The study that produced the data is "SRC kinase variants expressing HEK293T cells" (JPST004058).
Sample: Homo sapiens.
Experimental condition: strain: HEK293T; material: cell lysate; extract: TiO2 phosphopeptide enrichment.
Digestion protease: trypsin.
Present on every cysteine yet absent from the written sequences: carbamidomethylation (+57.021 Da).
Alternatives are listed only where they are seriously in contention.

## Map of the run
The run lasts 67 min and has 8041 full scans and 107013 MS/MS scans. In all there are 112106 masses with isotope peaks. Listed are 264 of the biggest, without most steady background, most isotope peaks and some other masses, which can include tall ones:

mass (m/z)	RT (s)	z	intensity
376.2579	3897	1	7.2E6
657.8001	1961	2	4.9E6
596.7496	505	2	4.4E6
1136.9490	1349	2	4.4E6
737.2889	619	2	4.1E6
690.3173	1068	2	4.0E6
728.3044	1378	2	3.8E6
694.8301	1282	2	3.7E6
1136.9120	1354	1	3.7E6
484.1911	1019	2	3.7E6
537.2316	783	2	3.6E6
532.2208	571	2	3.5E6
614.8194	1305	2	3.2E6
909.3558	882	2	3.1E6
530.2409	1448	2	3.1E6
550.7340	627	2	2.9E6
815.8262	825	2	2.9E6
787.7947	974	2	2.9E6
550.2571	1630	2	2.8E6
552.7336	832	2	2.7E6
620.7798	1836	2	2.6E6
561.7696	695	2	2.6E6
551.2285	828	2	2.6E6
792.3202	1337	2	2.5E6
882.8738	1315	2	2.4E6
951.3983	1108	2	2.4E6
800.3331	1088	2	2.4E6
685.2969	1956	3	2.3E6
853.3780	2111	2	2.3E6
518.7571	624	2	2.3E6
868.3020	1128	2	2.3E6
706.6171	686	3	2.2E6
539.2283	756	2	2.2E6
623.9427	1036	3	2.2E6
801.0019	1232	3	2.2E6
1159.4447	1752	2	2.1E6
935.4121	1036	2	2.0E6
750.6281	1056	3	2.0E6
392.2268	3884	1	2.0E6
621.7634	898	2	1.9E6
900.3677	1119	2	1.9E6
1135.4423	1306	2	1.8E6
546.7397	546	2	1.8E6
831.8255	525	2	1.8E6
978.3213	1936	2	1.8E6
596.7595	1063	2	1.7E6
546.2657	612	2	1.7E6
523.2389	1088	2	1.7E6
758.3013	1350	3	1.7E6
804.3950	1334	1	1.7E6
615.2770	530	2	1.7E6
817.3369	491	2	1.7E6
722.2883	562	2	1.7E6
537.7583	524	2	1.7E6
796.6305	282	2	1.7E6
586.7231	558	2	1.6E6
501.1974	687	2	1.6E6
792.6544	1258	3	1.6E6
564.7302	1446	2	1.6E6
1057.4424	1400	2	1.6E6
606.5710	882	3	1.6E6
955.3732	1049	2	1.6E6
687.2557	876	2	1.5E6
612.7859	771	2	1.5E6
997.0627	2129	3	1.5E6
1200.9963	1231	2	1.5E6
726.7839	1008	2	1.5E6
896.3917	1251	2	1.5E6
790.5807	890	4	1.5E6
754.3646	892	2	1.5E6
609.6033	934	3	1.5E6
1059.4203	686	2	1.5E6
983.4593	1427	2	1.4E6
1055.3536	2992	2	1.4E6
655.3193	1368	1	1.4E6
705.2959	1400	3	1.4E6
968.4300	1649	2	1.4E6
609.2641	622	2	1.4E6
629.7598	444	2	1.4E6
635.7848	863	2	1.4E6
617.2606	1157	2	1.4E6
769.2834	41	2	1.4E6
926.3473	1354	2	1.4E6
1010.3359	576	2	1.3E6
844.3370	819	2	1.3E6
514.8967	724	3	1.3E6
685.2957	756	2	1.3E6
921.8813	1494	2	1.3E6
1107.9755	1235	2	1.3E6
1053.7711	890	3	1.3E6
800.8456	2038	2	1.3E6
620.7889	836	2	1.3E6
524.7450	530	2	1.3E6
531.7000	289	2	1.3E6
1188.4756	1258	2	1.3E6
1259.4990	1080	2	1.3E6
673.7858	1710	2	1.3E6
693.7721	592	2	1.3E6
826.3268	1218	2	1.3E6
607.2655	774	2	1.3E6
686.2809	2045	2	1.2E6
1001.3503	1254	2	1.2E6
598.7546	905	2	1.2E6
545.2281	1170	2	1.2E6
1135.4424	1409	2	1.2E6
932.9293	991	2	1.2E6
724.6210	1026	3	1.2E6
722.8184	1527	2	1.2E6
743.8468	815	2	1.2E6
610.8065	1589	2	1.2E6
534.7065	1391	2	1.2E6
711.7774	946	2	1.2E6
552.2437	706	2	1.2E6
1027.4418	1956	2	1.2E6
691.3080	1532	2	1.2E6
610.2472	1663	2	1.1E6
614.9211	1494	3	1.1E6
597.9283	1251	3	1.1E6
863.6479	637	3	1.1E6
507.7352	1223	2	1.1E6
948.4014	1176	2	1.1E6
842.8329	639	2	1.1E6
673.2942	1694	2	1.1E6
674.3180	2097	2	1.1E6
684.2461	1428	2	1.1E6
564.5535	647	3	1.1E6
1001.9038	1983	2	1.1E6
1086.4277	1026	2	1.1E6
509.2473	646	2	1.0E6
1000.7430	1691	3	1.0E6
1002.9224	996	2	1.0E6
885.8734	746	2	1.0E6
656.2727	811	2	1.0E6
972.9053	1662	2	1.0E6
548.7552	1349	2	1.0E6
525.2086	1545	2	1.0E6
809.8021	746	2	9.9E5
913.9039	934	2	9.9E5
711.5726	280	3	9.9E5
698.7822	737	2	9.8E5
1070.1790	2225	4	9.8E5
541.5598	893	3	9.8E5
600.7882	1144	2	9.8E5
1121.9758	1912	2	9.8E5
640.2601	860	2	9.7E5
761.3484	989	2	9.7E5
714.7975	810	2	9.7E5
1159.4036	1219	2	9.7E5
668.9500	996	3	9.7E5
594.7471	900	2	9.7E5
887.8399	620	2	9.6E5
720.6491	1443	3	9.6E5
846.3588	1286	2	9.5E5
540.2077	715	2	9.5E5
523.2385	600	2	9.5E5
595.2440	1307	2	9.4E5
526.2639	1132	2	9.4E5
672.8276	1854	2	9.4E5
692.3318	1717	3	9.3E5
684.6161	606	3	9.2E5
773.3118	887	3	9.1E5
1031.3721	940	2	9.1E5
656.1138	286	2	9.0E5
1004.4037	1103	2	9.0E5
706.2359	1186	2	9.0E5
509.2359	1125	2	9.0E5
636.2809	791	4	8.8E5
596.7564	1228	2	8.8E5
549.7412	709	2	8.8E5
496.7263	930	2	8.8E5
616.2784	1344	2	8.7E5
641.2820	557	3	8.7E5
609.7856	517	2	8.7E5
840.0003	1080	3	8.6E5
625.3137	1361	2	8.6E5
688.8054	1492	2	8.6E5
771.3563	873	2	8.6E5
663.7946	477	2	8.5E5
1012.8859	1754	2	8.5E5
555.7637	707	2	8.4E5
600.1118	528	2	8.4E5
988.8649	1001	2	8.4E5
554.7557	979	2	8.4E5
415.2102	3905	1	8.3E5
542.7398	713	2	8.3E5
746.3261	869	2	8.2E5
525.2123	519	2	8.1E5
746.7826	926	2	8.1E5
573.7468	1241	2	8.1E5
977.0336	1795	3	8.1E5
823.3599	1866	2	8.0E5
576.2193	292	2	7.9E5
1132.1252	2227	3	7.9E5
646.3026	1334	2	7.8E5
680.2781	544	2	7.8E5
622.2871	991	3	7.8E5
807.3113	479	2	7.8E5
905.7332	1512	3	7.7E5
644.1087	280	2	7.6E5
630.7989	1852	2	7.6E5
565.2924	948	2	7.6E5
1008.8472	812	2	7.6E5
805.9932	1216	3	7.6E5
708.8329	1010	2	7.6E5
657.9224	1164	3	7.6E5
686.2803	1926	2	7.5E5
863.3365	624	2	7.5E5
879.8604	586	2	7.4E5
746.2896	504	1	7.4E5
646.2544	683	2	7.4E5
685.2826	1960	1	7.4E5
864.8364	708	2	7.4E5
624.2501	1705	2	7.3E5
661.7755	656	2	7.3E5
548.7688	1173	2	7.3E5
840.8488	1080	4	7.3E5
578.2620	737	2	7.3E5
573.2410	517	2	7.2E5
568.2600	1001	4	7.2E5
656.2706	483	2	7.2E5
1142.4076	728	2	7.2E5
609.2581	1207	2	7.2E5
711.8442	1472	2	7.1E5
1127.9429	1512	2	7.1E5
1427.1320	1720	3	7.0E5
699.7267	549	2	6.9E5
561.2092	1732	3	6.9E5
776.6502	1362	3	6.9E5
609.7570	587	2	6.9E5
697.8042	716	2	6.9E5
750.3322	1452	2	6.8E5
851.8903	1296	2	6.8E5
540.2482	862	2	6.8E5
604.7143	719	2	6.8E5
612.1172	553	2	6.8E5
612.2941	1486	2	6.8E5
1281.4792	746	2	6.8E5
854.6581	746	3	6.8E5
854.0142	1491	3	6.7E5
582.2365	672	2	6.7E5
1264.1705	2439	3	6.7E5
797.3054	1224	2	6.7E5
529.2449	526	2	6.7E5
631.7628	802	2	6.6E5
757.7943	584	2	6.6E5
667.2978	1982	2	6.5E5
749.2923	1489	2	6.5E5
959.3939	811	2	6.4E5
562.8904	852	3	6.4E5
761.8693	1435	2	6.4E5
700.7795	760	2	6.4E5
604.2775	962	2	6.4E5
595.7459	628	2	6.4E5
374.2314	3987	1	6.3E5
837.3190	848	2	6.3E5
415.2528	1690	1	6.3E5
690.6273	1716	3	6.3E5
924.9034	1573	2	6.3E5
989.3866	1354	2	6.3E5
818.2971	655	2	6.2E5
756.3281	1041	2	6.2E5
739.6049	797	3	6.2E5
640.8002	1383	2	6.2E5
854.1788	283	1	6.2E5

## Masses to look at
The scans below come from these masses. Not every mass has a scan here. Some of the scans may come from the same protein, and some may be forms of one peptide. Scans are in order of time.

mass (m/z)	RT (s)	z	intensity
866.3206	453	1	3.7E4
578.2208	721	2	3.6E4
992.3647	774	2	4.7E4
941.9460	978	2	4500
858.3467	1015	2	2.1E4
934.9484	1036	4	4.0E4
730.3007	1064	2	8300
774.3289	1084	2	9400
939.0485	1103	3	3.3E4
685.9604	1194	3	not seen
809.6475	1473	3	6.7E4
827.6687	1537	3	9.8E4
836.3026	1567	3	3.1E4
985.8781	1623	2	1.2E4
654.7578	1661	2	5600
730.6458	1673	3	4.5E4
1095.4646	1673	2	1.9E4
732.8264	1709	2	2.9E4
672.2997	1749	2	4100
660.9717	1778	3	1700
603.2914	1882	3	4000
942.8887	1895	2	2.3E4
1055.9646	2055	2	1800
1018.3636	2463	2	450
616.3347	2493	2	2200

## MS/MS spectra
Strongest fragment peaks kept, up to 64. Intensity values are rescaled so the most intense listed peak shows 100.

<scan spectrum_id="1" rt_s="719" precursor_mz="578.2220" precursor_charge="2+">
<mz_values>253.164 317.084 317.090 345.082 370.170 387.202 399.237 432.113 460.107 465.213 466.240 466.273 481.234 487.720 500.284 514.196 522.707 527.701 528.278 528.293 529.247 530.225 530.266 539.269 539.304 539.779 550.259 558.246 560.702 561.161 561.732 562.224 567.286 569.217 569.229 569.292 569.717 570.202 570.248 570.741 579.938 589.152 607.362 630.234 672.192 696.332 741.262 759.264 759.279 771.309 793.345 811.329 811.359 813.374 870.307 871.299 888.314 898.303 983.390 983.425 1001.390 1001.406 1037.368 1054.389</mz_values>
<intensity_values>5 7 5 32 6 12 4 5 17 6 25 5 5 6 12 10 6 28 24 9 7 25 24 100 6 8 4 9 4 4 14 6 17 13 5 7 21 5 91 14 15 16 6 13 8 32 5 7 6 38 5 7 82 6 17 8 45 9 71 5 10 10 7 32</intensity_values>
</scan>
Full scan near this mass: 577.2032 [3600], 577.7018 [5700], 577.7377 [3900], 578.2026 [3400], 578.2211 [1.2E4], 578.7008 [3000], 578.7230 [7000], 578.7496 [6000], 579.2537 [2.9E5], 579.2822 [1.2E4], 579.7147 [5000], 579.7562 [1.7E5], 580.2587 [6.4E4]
Shortlist: {"TY(ph)DETYQR": "secure"}
Source protein: Protein phosphatase 1 regulatory subunit 12A (PPP1R12A, O14974)
Interpreted peaks:
y3 466.240
y4 567.286
y5 696.332
y6 811.359
y7 1054.389
y7 2+ 527.701
b2 345.082
b3 460.107
b4 589.152
y4-NH3 550.259
y6-H2O 793.345
y7-NH3 1037.368
b5-H2O 672.192
a2 317.090
a3 432.113
a4 561.161
parent-H2O 2+ 569.217

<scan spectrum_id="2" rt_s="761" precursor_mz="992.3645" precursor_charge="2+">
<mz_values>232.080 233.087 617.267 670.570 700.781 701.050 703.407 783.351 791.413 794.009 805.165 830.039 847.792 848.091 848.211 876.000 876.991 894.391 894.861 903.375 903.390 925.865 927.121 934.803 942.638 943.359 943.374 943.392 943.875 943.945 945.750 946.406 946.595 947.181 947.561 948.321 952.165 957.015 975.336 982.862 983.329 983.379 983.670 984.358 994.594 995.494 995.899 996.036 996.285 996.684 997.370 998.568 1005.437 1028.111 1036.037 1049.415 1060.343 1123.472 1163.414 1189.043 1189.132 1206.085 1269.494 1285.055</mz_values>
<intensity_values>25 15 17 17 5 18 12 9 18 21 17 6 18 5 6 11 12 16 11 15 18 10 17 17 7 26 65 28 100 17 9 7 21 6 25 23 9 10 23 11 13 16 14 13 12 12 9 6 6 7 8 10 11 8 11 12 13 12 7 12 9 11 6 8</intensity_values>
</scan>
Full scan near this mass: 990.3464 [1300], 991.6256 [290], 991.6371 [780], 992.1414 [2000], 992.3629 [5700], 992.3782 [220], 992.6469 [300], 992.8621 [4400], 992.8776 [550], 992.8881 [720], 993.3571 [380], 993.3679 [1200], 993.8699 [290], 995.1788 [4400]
Shortlist: unidentified

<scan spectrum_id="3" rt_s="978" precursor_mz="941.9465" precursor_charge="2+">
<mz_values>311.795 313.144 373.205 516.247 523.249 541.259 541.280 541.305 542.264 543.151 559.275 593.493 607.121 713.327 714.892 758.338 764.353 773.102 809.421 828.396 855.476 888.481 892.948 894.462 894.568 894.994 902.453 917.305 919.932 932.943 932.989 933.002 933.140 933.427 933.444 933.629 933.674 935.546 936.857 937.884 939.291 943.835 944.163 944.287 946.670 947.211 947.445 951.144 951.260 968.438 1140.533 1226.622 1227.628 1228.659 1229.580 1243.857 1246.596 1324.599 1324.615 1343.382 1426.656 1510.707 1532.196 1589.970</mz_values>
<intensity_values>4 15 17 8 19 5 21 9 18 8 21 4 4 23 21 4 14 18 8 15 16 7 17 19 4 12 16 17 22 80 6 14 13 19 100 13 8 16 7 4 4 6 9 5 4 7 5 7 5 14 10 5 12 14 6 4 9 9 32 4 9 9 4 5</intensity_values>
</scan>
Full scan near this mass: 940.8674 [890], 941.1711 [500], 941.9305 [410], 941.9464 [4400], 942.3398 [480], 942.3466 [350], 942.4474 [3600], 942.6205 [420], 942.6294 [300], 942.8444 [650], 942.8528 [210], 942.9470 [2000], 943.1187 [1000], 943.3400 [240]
Shortlist: {"EVQTTPSTASNKVS(ph)PEK": "favoured", "EVQTTPST(ph)ASNKVSPEK": "outside chance"}
Too few site-determining ions to place the modification firmly.
Source protein: Lysophosphatidylcholine acyltransferase 2 (LPCAT2, Q7L5N7)
Interpreted peaks under the best match:
y3 373.205
y8 968.438
y10 1140.533
y12 1324.615
y13 2+ 713.327
b5 559.275
b14 1510.707
y5-H3PO4 541.305
b5-H2O 541.259
b12-H2O 1226.622
parent-H3PO4 2+ 892.948
parent-H2O 2+ 932.943
parent-NH3 2+ 933.427

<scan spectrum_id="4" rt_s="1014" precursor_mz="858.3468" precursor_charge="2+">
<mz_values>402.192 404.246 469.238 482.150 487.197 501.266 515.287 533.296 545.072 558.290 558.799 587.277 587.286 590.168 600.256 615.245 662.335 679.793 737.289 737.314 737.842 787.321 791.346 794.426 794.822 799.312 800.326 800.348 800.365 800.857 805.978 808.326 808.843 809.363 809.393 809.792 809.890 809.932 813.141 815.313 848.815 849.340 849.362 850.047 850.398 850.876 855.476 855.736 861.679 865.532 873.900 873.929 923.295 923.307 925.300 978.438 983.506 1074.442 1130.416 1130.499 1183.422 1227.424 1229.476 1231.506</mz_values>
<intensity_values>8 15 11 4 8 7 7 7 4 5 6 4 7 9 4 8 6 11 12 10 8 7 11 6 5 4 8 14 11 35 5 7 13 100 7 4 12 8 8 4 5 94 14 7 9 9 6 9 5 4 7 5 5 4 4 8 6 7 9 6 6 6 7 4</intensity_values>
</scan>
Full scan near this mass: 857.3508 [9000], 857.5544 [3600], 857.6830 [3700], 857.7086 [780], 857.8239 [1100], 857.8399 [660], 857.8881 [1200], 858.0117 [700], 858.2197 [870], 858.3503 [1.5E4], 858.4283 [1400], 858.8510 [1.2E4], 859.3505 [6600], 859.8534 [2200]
Shortlist: {"EIEDVGS(ph)DEEEEKK": "uncertain"}
Source protein: Heat shock protein HSP 90-alpha (HSP90AA1, P07900) (or a close relative), if the peptide is right
Interpreted peaks:
y3 404.246
y4 533.296
y5 662.335
y9 1130.416
y10 1229.476
y10 2+ 615.245
y12 2+ 737.289
b4 487.197
b8 925.300
b10 1183.422
y4-H2O 515.287
parent-H3PO4 2+ 809.363
parent-H2O 2+ 849.340

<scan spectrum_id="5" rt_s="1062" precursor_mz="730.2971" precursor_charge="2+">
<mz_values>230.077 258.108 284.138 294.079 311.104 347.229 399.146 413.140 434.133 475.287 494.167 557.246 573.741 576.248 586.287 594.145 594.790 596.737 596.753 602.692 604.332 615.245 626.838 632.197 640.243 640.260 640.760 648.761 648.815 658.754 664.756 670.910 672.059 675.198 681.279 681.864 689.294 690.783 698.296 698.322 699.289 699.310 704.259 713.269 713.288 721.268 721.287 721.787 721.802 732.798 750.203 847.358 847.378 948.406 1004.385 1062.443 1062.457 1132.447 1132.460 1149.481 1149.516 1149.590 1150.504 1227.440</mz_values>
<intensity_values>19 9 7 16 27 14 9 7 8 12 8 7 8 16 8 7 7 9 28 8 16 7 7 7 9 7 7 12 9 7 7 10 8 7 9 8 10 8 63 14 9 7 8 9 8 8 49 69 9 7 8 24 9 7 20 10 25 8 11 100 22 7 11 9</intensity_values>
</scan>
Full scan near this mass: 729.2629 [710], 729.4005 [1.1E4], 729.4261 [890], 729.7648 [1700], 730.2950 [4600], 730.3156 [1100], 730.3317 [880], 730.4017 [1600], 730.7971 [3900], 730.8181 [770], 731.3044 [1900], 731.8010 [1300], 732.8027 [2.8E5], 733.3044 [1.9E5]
Shortlist: {"YM(ox)SNTY(ph)EQLSK": "secure"}
Source protein: Ubiquitin carboxyl-terminal hydrolase 4 (USP4, Q13107)
Interpreted peaks:
y3 347.229
y4 475.287
y5 604.332
y6 847.358
y7 948.406
y8 1062.457
y9 1149.481
y10 2+ 648.761
b2 311.104
y9-NH3 1132.460
y10-NH3 2+ 640.243
b4-H2O 494.167
parent-CH4SO 2+ 698.296
parent-H2O 2+ 721.287
parent-NH3 2+ 721.787
internal EQ 258.108

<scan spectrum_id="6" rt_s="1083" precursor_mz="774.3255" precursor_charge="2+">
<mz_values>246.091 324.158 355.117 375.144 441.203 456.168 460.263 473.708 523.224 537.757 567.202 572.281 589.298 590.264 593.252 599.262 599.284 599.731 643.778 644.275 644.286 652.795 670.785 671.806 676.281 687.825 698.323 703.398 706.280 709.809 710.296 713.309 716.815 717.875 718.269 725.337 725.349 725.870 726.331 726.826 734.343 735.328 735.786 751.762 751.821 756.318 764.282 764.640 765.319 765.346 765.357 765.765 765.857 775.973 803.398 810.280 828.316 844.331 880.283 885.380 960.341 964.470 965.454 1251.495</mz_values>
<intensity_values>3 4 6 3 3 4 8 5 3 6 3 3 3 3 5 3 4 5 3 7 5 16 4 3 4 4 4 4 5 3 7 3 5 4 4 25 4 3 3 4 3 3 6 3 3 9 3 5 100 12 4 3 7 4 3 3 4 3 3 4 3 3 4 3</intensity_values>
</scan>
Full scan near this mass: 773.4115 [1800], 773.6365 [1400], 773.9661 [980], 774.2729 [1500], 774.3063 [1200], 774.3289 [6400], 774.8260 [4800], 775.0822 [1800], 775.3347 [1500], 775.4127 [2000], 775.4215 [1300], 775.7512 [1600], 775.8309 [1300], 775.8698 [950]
Shortlist: {"EDQTEY(ph)LEERR": "favoured", "EDQT(ph)EYLEERR": "outside chance"}
Too few site-determining ions to place the modification firmly.
Source protein: Heat shock protein HSP 90-alpha (HSP90AA1, P07900) (or a close relative)
Interpreted peaks under the best match:
y3 460.263
y4 589.298
y10 2+ 709.809
y4-NH3 572.281
y9-NH3 2+ 643.778
b4-H2O 456.168
parent-H3PO4 2+ 725.337
parent-H2O 2+ 765.319

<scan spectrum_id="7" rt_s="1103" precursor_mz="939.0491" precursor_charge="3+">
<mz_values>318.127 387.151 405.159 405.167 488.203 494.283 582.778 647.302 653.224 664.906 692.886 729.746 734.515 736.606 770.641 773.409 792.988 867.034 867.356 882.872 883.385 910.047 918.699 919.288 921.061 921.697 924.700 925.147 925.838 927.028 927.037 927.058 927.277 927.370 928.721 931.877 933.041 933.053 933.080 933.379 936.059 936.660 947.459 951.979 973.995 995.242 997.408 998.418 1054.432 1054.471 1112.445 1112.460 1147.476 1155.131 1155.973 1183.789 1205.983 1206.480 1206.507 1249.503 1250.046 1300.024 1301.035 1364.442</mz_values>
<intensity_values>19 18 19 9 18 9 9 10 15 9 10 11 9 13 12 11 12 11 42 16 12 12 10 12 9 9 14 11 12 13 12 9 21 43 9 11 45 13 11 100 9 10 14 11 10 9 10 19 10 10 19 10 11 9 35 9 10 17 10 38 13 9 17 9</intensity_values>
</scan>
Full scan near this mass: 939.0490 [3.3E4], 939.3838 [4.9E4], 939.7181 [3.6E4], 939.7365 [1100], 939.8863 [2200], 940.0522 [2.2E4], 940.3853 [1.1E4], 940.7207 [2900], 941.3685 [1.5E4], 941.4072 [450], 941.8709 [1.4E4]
Shortlist: {"SETSTSDNTETY(ph)QENTSSSGHPTFK": "favoured"}
Source protein: E3 ubiquitin-protein ligase RNF138 (RNF138, Q8WVD3), if the peptide is right
Interpreted peaks:
y9 947.459
y17 2+ 997.408
y18 2+ 1054.432
y21 2+ 1205.983
y22 2+ 1249.503
y23 2+ 1300.024
b3 318.127
b4 405.159
b4-H2O 387.151
b5-H2O 488.203
parent-H2O 3+ 933.041
parent-NH3 3+ 933.379
y21 2+ isotope 1206.480

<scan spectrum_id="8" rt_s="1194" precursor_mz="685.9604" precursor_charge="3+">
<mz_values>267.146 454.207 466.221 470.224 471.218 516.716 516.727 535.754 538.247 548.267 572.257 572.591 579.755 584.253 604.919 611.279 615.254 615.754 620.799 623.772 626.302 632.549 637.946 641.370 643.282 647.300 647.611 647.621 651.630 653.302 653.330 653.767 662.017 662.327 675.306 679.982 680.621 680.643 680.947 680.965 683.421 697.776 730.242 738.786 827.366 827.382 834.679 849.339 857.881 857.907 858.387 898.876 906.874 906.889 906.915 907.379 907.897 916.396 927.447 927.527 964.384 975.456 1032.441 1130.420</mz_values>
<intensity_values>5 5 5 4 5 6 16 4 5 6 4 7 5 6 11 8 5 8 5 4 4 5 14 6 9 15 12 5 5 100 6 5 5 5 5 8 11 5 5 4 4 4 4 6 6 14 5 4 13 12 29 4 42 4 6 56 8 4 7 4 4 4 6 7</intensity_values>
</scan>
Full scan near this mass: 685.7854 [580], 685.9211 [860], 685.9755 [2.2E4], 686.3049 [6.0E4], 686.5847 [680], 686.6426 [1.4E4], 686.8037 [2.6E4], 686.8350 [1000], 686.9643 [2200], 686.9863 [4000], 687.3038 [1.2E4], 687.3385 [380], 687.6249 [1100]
Shortlist: {"DKPEIEDVGS(ph)DEEEEKK": "secure"}
Source protein: Heat shock protein HSP 90-alpha (HSP90AA1, P07900) (or a close relative)
Interpreted peaks:
y4 2+ 267.146
y5 662.327
y9 1130.420
y10 2+ 615.254
y15 2+ 906.874
y15 3+ 604.919
y16 3+ 647.621
b4 470.224
b7 827.382
b12 2+ 697.776
y9-H3PO4 1032.441
y9-H3PO4 2+ 516.727
y11-H3PO4 2+ 623.772
y14-H2O 2+ 849.339
y15-H3PO4 2+ 857.881
b11-H3PO4 2+ 584.253
parent-H3PO4 3+ 653.302
y10 2+ isotope 615.754
y15 2+ isotope 907.379

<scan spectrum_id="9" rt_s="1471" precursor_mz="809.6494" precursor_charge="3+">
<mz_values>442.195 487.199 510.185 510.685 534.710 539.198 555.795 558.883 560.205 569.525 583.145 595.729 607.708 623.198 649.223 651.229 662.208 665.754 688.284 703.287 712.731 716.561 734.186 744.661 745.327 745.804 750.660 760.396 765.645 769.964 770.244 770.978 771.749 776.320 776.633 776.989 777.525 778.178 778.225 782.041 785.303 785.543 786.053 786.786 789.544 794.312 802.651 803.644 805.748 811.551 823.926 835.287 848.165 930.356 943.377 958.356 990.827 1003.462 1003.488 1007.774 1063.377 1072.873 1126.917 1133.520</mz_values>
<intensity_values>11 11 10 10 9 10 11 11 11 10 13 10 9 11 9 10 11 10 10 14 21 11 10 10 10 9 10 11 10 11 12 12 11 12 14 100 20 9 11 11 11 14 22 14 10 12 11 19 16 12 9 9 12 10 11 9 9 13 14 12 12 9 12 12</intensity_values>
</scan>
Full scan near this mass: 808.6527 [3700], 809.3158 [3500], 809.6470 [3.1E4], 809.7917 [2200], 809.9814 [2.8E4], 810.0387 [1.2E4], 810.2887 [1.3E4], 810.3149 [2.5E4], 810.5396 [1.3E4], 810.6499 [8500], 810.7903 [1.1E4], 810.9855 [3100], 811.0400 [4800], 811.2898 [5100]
Shortlist: {"RKTSS(ph)DDES(ph)EEDEDDLLQR": "outside chance", "RKTS(ph)SDDES(ph)EEDEDDLLQR": "outside chance", "RKTS(ph)S(ph)DDESEEDEDDLLQR": "outside chance", "RKT(ph)SSDDES(ph)EEDEDDLLQR": "outside chance"}
Too few site-determining ions to place the modification firmly.
Source protein: U3 small nucleolar RNA-associated protein 18 homolog (UTP18, Q9Y5J1), if the peptide is right
Interpreted peaks under the best match:
y8 1003.462
b11 2+ 712.731
b12 2+ 770.244
b18 2+ 1126.917
b9-H3PO4 2+ 534.710
parent-H3PO4 3+ 776.989
parent-H2O 3+ 803.644

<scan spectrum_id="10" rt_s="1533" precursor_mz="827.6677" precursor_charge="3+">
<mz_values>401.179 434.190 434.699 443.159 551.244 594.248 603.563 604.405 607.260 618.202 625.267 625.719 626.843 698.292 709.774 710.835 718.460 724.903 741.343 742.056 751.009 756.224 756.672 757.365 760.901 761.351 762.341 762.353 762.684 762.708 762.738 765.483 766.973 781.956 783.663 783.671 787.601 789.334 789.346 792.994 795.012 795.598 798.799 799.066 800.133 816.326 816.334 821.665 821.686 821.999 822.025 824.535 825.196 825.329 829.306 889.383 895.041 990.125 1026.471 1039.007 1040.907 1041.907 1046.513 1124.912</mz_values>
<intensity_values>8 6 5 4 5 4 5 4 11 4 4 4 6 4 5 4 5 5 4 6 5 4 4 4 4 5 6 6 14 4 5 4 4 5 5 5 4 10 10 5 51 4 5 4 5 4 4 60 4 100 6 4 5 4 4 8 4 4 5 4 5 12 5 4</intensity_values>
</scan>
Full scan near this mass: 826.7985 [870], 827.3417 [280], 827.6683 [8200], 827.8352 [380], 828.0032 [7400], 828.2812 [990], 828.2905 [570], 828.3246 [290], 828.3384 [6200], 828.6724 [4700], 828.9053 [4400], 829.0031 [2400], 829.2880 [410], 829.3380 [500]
Shortlist: {"ERDHSPT(ph)PSVFNS(ph)DEERYR": "outside chance", "ERDHSPTPS(ph)VFNS(ph)DEERYR": "outside chance", "ERDHSPTPSVFNS(ph)DEERY(ph)R": "outside chance", "ERDHS(ph)PTPSVFNS(ph)DEERYR": "outside chance"}
Too few site-determining ions to place the modification firmly.
Source protein: Pre-mRNA 3'-end-processing factor FIP1 (FIP1L1, Q6UN15), if the peptide is right
Interpreted peaks under the best match:
y16 2+ 1040.907
b3 401.179
b5 625.267
b5-H2O 607.260
b7-H2O 2+ 443.159
b13-H2O 2+ 798.799
b14-H3PO4 2+ 816.326
parent-H3PO4 3+ 795.012
parent-H2O 3+ 821.665
parent-NH3 3+ 821.999

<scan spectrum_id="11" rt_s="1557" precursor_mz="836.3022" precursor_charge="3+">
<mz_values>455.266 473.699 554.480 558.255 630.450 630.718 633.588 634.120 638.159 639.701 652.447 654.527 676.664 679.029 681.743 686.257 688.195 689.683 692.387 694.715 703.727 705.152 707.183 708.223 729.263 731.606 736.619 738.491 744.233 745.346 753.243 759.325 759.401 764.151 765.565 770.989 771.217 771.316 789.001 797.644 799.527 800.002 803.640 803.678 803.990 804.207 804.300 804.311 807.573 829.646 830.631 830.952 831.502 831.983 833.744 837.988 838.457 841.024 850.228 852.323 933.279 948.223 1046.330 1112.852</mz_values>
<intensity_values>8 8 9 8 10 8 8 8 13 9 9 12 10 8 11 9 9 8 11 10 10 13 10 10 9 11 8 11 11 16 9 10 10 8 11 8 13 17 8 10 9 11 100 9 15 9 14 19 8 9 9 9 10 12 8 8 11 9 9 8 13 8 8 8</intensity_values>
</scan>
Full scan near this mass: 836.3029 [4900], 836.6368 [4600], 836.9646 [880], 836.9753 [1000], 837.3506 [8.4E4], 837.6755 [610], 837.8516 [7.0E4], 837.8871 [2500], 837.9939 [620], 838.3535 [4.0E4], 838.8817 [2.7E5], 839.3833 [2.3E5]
Shortlist: {"RKTS(ph)S(ph)DDES(ph)EEDEDDLLQR": "uncertain", "RKT(ph)SS(ph)DDES(ph)EEDEDDLLQR": "outside chance", "RKT(ph)S(ph)SDDES(ph)EEDEDDLLQR": "outside chance"}
Too few site-determining ions to place the modification firmly.
Source protein: U3 small nucleolar RNA-associated protein 18 homolog (UTP18, Q9Y5J1), if the peptide is right
Interpreted peaks under the best match:
y6 759.401
b10 2+ 688.195
b16 2+ 1046.330
y9-NH3 2+ 558.255
b4-H3PO4 455.266
b7-H3PO4 852.323
b7-NH3 933.279
b11-H3PO4 2+ 703.727
parent-H3PO4 3+ 803.640
parent-NH3 3+ 830.631

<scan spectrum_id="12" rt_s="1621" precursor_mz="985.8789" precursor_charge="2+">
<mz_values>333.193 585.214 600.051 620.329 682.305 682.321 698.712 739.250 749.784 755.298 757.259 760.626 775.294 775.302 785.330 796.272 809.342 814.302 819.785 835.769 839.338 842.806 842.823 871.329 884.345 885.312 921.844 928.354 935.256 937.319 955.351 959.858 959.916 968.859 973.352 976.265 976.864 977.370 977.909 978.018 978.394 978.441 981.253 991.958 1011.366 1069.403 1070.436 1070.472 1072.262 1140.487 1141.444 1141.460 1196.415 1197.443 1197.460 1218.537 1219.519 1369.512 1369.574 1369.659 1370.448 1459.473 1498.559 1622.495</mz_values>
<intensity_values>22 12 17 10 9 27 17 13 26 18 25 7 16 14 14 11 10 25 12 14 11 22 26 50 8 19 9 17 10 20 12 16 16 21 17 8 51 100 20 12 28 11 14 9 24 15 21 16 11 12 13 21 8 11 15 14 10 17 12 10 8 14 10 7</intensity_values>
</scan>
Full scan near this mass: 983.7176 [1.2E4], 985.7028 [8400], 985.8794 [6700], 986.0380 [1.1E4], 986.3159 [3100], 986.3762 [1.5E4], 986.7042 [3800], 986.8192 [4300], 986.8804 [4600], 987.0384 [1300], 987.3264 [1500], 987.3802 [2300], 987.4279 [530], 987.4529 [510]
Shortlist: {"QTGGEEGDGASGY(ph)DAYWK": "favoured", "QTGGEEGDGASGYDAY(ph)WK": "outside chance", "QTGGEEGDGAS(ph)GYDAYWK": "outside chance"}
Too few site-determining ions to place the modification firmly.
Source protein: Zinc finger protein 330 (ZNF330, Q9Y3S2)
Interpreted peaks under the best match:
y2 333.193
y5 682.321
y8 1069.403
y10 1197.460
y12 1369.512
y13 1498.559
y13 2+ 749.784
y14 2+ 814.302
y15 2+ 842.806
y16 2+ 871.329
y17 2+ 921.844
b6-NH3 585.214
b8-NH3 757.259
b10-H2O 884.345
b10-NH3 885.312
parent-H2O 2+ 976.864
parent-NH3 2+ 977.370

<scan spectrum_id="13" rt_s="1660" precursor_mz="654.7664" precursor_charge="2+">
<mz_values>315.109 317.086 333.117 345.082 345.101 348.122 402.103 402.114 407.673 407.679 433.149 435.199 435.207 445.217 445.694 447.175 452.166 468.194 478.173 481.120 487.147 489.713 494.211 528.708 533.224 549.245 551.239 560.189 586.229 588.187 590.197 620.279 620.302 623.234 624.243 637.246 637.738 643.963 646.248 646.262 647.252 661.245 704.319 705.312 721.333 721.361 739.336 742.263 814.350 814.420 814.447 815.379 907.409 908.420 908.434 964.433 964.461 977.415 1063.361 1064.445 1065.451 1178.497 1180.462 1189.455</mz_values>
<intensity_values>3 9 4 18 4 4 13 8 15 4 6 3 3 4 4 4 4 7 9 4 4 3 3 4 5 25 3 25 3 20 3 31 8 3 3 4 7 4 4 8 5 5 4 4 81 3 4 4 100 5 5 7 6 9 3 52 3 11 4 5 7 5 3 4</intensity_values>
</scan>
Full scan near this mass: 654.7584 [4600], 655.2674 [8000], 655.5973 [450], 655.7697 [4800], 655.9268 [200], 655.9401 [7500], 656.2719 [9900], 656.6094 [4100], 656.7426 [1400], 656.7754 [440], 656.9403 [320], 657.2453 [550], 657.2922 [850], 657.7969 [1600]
Shortlist: {"TY(ph)GWTANMER": "probable"}
Source protein: Heat shock protein HSP 90-alpha (HSP90AA1, P07900) (or a close relative)
Interpreted peaks:
y3 435.199
y4 549.245
y5 620.279
y6 721.333
y7 907.409
y8 964.433
b2 345.082
b3 402.103
b4 588.187
y7-NH3 2+ 445.694
y9-H2O 1189.455
b6-H2O 742.263
a2 317.086
a4 560.189
parent-NH3 2+ 646.248

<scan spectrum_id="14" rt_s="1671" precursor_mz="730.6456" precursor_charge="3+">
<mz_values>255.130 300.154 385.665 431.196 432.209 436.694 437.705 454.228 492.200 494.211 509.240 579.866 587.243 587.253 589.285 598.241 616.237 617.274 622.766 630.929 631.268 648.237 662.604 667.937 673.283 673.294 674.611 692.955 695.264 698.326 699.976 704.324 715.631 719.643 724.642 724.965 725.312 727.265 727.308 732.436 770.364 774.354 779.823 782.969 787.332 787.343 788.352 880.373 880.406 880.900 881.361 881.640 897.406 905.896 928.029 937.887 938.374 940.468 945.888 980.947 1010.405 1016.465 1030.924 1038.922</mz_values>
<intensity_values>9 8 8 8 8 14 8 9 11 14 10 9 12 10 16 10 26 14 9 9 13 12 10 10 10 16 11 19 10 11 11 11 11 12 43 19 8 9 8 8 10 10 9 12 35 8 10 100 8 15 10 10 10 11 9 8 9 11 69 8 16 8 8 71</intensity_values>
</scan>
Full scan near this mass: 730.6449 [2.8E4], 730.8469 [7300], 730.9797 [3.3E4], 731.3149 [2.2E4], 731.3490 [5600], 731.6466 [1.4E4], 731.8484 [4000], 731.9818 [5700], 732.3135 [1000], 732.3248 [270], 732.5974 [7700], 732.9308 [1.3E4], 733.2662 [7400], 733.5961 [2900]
Shortlist: {"LGEMWNNTAADDKQPY(ph)EK": "secure"}
Source protein: High mobility group protein B1 (HMGB1, P09429)
Interpreted peaks:
y4 616.237
y6 2+ 436.694
y7 2+ 494.211
y9 2+ 587.243
y10 2+ 622.766
y11 2+ 673.283
y13 2+ 787.332
y14 2+ 880.373
y15 2+ 945.888
y15 3+ 630.929
y16 2+ 1010.405
y17 2+ 1038.922
b3 300.154
b4 431.196
b5 617.274
y5-NH3 727.265
parent-H2O 3+ 724.642
parent-NH3 3+ 724.965
y15 3+ isotope 631.268

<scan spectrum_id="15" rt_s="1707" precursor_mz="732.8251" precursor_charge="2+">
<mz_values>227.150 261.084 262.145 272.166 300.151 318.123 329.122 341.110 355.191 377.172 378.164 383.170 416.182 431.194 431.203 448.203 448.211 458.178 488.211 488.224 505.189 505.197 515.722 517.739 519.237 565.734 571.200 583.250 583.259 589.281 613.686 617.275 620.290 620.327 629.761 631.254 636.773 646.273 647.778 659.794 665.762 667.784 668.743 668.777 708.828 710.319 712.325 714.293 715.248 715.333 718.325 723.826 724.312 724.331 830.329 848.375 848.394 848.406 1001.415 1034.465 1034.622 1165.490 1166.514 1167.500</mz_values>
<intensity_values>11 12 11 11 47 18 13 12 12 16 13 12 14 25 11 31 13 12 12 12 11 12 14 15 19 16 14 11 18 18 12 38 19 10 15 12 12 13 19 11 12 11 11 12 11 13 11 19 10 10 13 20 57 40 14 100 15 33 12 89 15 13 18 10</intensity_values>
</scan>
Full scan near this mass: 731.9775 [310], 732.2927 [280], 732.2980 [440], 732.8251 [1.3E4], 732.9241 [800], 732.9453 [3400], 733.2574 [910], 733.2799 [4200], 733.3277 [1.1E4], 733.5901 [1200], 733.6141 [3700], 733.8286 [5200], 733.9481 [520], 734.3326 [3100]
Against scan 14, the neutral mass is about 725.28 Da lighter. Recurring here: that scan's b3, b4 and b5. Moved by the same mass, divided by the ion's charge: that scan's y14 2+ to 517.739 (y9 2+ here), y15 2+ to 583.250 (y10 2+ here), y16 2+ to 647.778 (y11 2+ here).
Shortlist: {"LGEMWNNTAADDK": "secure"}
Source protein: High mobility group protein B1 (HMGB1, P09429) (or a close relative)
Interpreted peaks:
y2 262.145
y3 377.172
y4 448.203
y5 519.237
y6 620.290
y8 848.375
y9 1034.465
y9 2+ 517.739
y10 1165.490
y10 2+ 583.250
y11 2+ 647.778
b3 300.151
b4 431.194
b5 617.275
y8-NH3 2+ 416.182
b6-NH3 714.293
a5 589.281
parent-H2O 2+ 723.826
parent-NH3 2+ 724.312

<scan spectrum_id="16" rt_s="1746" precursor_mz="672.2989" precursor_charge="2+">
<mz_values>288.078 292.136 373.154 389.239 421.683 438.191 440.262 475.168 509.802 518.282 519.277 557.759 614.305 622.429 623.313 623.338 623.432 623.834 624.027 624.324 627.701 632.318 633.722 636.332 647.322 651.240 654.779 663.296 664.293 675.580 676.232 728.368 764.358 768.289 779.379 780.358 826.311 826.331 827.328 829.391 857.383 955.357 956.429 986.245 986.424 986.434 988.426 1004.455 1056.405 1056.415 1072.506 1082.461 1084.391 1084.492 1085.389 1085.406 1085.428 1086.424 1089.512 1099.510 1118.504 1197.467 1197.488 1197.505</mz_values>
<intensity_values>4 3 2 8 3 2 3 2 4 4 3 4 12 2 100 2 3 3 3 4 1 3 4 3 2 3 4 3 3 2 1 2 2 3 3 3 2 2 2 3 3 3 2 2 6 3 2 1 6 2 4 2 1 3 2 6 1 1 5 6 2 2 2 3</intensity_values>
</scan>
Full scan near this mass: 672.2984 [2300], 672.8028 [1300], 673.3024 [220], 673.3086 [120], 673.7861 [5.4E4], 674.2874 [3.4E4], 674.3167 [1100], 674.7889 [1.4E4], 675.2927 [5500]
Shortlist: {"RIS(ph)EMEEELK": "secure"}
Source protein: Protein phosphatase 1 regulatory subunit 12A (PPP1R12A, O14974)
Interpreted peaks:
y3 389.239
y4 518.282
y5 647.322
b6 826.311
b7 955.357
b8 1084.391
b9 1197.488
y8-H2O 1056.405
y9-H3PO4 1089.512
b7-H3PO4 857.383
b8-H3PO4 986.424
b9-H3PO4 1099.510
parent-H3PO4 2+ 623.313
parent-H2O 2+ 663.296

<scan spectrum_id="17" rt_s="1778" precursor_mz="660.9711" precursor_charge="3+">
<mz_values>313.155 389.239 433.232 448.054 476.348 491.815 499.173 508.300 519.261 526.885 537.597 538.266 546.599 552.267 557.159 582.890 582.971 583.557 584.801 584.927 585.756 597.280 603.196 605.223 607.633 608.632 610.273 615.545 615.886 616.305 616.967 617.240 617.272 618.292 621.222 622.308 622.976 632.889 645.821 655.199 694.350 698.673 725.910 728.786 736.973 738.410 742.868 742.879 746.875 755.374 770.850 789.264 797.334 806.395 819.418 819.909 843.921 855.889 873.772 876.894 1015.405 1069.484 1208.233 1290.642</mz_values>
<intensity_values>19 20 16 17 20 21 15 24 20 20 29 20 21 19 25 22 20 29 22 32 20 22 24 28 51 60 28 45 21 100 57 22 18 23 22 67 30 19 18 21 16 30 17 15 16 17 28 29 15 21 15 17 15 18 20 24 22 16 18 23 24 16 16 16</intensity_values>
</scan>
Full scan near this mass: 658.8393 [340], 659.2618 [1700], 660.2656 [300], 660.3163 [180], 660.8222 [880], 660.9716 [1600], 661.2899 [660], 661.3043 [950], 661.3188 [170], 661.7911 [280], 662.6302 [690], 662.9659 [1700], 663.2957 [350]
Shortlist: {"EVTS(ph)PPPEEDRFQELK": "favoured", "EVT(ph)SPPPEEDRFQELK": "outside chance"}
Too few site-determining ions to place the modification firmly.
Source protein: BLOC-2 complex member HPS5 (HPS5, Q9UPZ3)
Interpreted peaks under the best match:
y3 389.239
y10 1290.642
y10 2+ 645.821
y11 2+ 694.350
y12 2+ 742.868
y14 2+ 876.894
b11-H3PO4 2+ 610.273

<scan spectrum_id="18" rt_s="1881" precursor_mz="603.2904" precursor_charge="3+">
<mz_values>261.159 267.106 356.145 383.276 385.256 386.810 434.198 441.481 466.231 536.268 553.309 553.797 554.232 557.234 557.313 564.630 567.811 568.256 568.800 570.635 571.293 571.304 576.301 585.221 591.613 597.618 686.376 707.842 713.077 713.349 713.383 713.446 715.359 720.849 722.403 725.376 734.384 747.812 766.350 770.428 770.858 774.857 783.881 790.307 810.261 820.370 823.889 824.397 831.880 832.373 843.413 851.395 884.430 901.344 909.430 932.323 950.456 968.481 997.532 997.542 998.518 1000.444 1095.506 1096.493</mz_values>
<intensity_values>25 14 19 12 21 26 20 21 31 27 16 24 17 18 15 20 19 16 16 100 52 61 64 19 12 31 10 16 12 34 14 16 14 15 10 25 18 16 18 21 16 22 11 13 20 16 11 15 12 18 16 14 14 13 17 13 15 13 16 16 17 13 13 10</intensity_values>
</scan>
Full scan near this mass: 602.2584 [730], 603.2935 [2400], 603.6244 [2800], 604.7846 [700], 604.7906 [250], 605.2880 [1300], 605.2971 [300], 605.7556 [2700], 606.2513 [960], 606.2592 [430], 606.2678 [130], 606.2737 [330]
Shortlist: {"LRLSTDT(ph)VEHSLDNK": "uncertain", "LRLS(ph)TDTVEHSLDNK": "uncertain", "LRLST(ph)DTVEHSLDNK": "outside chance"}
Too few site-determining ions to place the modification firmly.
Source protein: Caspase-2 (CASP2, P42575)
Interpreted peaks under the best match:
y2 261.159
y5 576.301
y6 713.349
b3 383.276
b6 686.376
b7 2+ 434.198
b9 1095.506
y7-H2O 824.397
y13-H3PO4 2+ 720.849
b9-H3PO4 997.532
b12-H2O 2+ 707.842
b13-H3PO4 2+ 725.376
parent-H3PO4 3+ 570.635
parent-NH3 3+ 597.618

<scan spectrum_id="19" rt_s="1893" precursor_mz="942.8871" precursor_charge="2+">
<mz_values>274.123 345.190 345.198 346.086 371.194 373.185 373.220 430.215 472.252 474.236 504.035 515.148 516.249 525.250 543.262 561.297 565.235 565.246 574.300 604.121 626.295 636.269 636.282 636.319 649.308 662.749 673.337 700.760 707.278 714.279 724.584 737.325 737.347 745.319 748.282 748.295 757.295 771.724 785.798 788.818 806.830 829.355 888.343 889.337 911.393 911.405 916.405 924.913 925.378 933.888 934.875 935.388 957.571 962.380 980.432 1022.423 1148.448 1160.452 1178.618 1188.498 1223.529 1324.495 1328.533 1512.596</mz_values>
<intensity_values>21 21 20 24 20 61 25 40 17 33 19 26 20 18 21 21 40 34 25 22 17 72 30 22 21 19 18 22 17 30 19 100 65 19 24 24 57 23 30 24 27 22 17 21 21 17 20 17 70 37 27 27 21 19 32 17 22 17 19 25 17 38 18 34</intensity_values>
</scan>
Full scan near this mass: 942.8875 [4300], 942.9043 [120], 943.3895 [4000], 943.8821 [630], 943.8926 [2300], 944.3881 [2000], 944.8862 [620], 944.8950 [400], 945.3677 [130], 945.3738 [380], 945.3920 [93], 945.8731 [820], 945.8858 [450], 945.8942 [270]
Shortlist: {"CIVTSTY(ph)GWTANM(ox)ER": "probable"}
Source protein: Heat shock protein HSP 90-alpha (HSP90AA1, P07900) (or a close relative)
Interpreted peaks:
y4 565.235
y5 636.282
y6 737.325
y8 980.432
y10 1324.495
y10 2+ 662.749
y12 1512.596
b2 274.123
b3 373.185
b4 474.236
b8 962.380
b9 1148.448
y12-NH3 2+ 748.282
b5-H2O 543.262
a3 345.198
parent-H2O 2+ 933.888

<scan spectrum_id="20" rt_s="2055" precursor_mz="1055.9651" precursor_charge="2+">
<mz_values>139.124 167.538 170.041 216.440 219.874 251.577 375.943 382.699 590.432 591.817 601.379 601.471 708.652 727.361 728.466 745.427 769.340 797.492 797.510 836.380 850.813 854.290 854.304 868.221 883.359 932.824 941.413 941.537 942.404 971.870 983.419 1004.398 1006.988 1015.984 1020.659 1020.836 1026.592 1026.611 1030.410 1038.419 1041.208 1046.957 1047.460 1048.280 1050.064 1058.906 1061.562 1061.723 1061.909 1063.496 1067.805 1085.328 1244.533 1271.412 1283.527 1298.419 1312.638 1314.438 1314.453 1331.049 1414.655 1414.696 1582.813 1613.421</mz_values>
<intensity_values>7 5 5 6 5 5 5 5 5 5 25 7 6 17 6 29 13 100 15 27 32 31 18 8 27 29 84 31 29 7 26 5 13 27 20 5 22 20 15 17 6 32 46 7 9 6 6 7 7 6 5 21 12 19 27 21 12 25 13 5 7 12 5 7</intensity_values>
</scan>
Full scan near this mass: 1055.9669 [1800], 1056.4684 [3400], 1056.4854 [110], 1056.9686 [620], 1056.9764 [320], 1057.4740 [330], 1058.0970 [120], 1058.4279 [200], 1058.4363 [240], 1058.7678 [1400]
Shortlist: {"TGAPQY(ph)GSY(ph)GTAPVNLNIK": "uncertain", "TGAPQY(ph)GS(ph)YGTAPVNLNIK": "outside chance", "TGAPQYGS(ph)Y(ph)GTAPVNLNIK": "outside chance"}
Too few site-determining ions to place the modification firmly.
Source protein: Pre-mRNA 3'-end-processing factor FIP1 (FIP1L1, Q6UN15), if the peptide is right
Interpreted peaks under the best match:
y7 797.492
y10 1026.592
y16 2+ 941.413
b9 1085.328
b12 1314.438
parent-H3PO4 2+ 1006.988
parent-H2O 2+ 1046.957
parent-NH3 2+ 1047.460

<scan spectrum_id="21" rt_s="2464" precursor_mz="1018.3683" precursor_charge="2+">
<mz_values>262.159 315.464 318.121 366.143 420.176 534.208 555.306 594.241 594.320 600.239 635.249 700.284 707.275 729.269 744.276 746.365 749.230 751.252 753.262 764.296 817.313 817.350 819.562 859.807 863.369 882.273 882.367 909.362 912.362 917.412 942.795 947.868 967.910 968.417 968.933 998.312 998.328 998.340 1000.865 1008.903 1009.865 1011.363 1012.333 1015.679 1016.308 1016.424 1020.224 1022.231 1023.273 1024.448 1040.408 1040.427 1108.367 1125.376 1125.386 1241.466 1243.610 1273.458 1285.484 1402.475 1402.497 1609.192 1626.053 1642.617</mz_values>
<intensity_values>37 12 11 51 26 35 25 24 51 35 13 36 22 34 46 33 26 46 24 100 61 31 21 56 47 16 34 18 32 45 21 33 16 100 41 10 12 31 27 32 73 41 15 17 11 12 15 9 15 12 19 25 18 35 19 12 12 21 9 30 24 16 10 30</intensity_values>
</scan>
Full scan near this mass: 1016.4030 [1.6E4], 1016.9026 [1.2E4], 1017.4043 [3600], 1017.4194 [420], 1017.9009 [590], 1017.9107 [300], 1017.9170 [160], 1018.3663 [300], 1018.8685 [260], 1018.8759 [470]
Shortlist: {"MWTDTEFENMDMY(ph)SR": "secure"}
Source protein: ATPase family AAA domain-containing protein 2B (ATAD2B, Q9ULI0)
Interpreted peaks:
y5 751.252
y6 882.273
y8 1125.376
y13 2+ 859.807
b4 534.208
b5 635.249
b6 764.296
b8 1040.408
b10 1285.484
y8-NH3 1108.367
parent-NH3 2+ 1009.865

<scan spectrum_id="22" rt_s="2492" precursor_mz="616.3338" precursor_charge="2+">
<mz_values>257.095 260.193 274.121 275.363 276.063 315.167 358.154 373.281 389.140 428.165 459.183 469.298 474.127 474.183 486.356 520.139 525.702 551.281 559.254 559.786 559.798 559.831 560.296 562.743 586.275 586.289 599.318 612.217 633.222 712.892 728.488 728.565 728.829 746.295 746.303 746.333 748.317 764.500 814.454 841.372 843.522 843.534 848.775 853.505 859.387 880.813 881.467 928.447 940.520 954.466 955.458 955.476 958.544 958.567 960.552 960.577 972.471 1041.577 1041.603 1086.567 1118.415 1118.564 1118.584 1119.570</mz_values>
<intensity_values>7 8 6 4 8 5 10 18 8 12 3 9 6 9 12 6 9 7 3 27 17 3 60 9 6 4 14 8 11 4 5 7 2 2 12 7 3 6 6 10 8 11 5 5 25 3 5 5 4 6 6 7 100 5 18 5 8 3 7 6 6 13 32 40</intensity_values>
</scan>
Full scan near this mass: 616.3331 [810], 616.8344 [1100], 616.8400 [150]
Shortlist: {"ICDDELILIK": "secure"}
Source protein: T-complex protein 1 subunit alpha (TCP1, P17987)
Interpreted peaks:
y2 260.193
y3 373.281
y4 486.356
y6 728.488
y7 843.522
y8 958.544
y9 1118.584
y9 2+ 559.786
b2 274.121
b5 633.222
b6 746.303
b7 859.387
b8 972.471
y8-H2O 940.520
y9-NH3 2+ 551.281
b7-H2O 841.372
b8-H2O 954.466
internal CD 276.063
b8-H2O isotope 955.476

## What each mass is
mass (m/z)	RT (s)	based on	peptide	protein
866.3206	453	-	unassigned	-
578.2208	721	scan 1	TY(ph)DETYQR	PPP1R12A
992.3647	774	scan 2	unassigned	-
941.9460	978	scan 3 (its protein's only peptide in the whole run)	EVQTTPSTASNKVS(ph)PEK (site uncertain)	LPCAT2 (rests on one peptide)
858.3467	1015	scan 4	EIEDVGS(ph)DEEEEKK (only a guess)	HSP90AA1 (or a close relative), if the peptide is right
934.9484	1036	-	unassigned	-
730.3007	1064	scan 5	YM(ox)SNTY(ph)EQLSK	USP4
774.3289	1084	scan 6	EDQTEY(ph)LEERR (site uncertain)	HSP90AA1 (or a close relative)
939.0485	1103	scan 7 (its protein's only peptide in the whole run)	SETSTSDNTETY(ph)QENTSSSGHPTFK (uncertain)	RNF138, if the peptide is right (rests on one peptide)
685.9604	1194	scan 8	DKPEIEDVGS(ph)DEEEEKK	HSP90AA1 (or a close relative)
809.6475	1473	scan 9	RKTSS(ph)DDES(ph)EEDEDDLLQR (only a guess)	UTP18, if the peptide is right
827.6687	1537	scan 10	ERDHSPT(ph)PSVFNS(ph)DEERYR (only a guess)	FIP1L1, if the peptide is right
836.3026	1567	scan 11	RKTS(ph)S(ph)DDES(ph)EEDEDDLLQR (uncertain)	UTP18, if the peptide is right
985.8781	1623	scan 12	QTGGEEGDGASGY(ph)DAYWK (site uncertain)	ZNF330
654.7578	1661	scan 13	TY(ph)GWTANMER	HSP90AA1 (or a close relative)
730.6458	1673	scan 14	LGEMWNNTAADDKQPY(ph)EK	HMGB1
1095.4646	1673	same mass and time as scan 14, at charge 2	LGEMWNNTAADDKQPY(ph)EK	HMGB1
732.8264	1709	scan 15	LGEMWNNTAADDK	HMGB1 (or a close relative)
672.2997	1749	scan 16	RIS(ph)EMEEELK	PPP1R12A
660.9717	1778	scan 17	EVTS(ph)PPPEEDRFQELK (site uncertain)	HPS5
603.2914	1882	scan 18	LRLSTDT(ph)VEHSLDNK (site uncertain)	CASP2
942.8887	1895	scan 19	CIVTSTY(ph)GWTANM(ox)ER	HSP90AA1 (or a close relative)
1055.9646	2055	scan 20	TGAPQY(ph)GSY(ph)GTAPVNLNIK (only a guess)	FIP1L1, if the peptide is right
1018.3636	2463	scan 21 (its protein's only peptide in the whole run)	MWTDTEFENMDMY(ph)SR	ATAD2B (rests on one peptide)
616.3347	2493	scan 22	ICDDELILIK	TCP1

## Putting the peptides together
- Scans 1 and 16: 2 peptides of Protein phosphatase 1 regulatory subunit 12A (PPP1R12A, O14974). These scans cover residues 761-768 and 993-1002 of its 1030 residues.
- Scans 6, 8, 13 and 19: 4 peptides of Heat shock protein HSP 90-alpha (HSP90AA1, P07900). These scans cover residues 192-202, 254-270 and 598-612 of its 732 residues. Each could also come from a close relative. Scan 4 may belong here too.
- Scans 14 and 15: 2 peptides of High mobility group protein B1 (HMGB1, P09429). These scans cover residues 129-146 of its 215 residues. 1 of the peptides could also come from a close relative.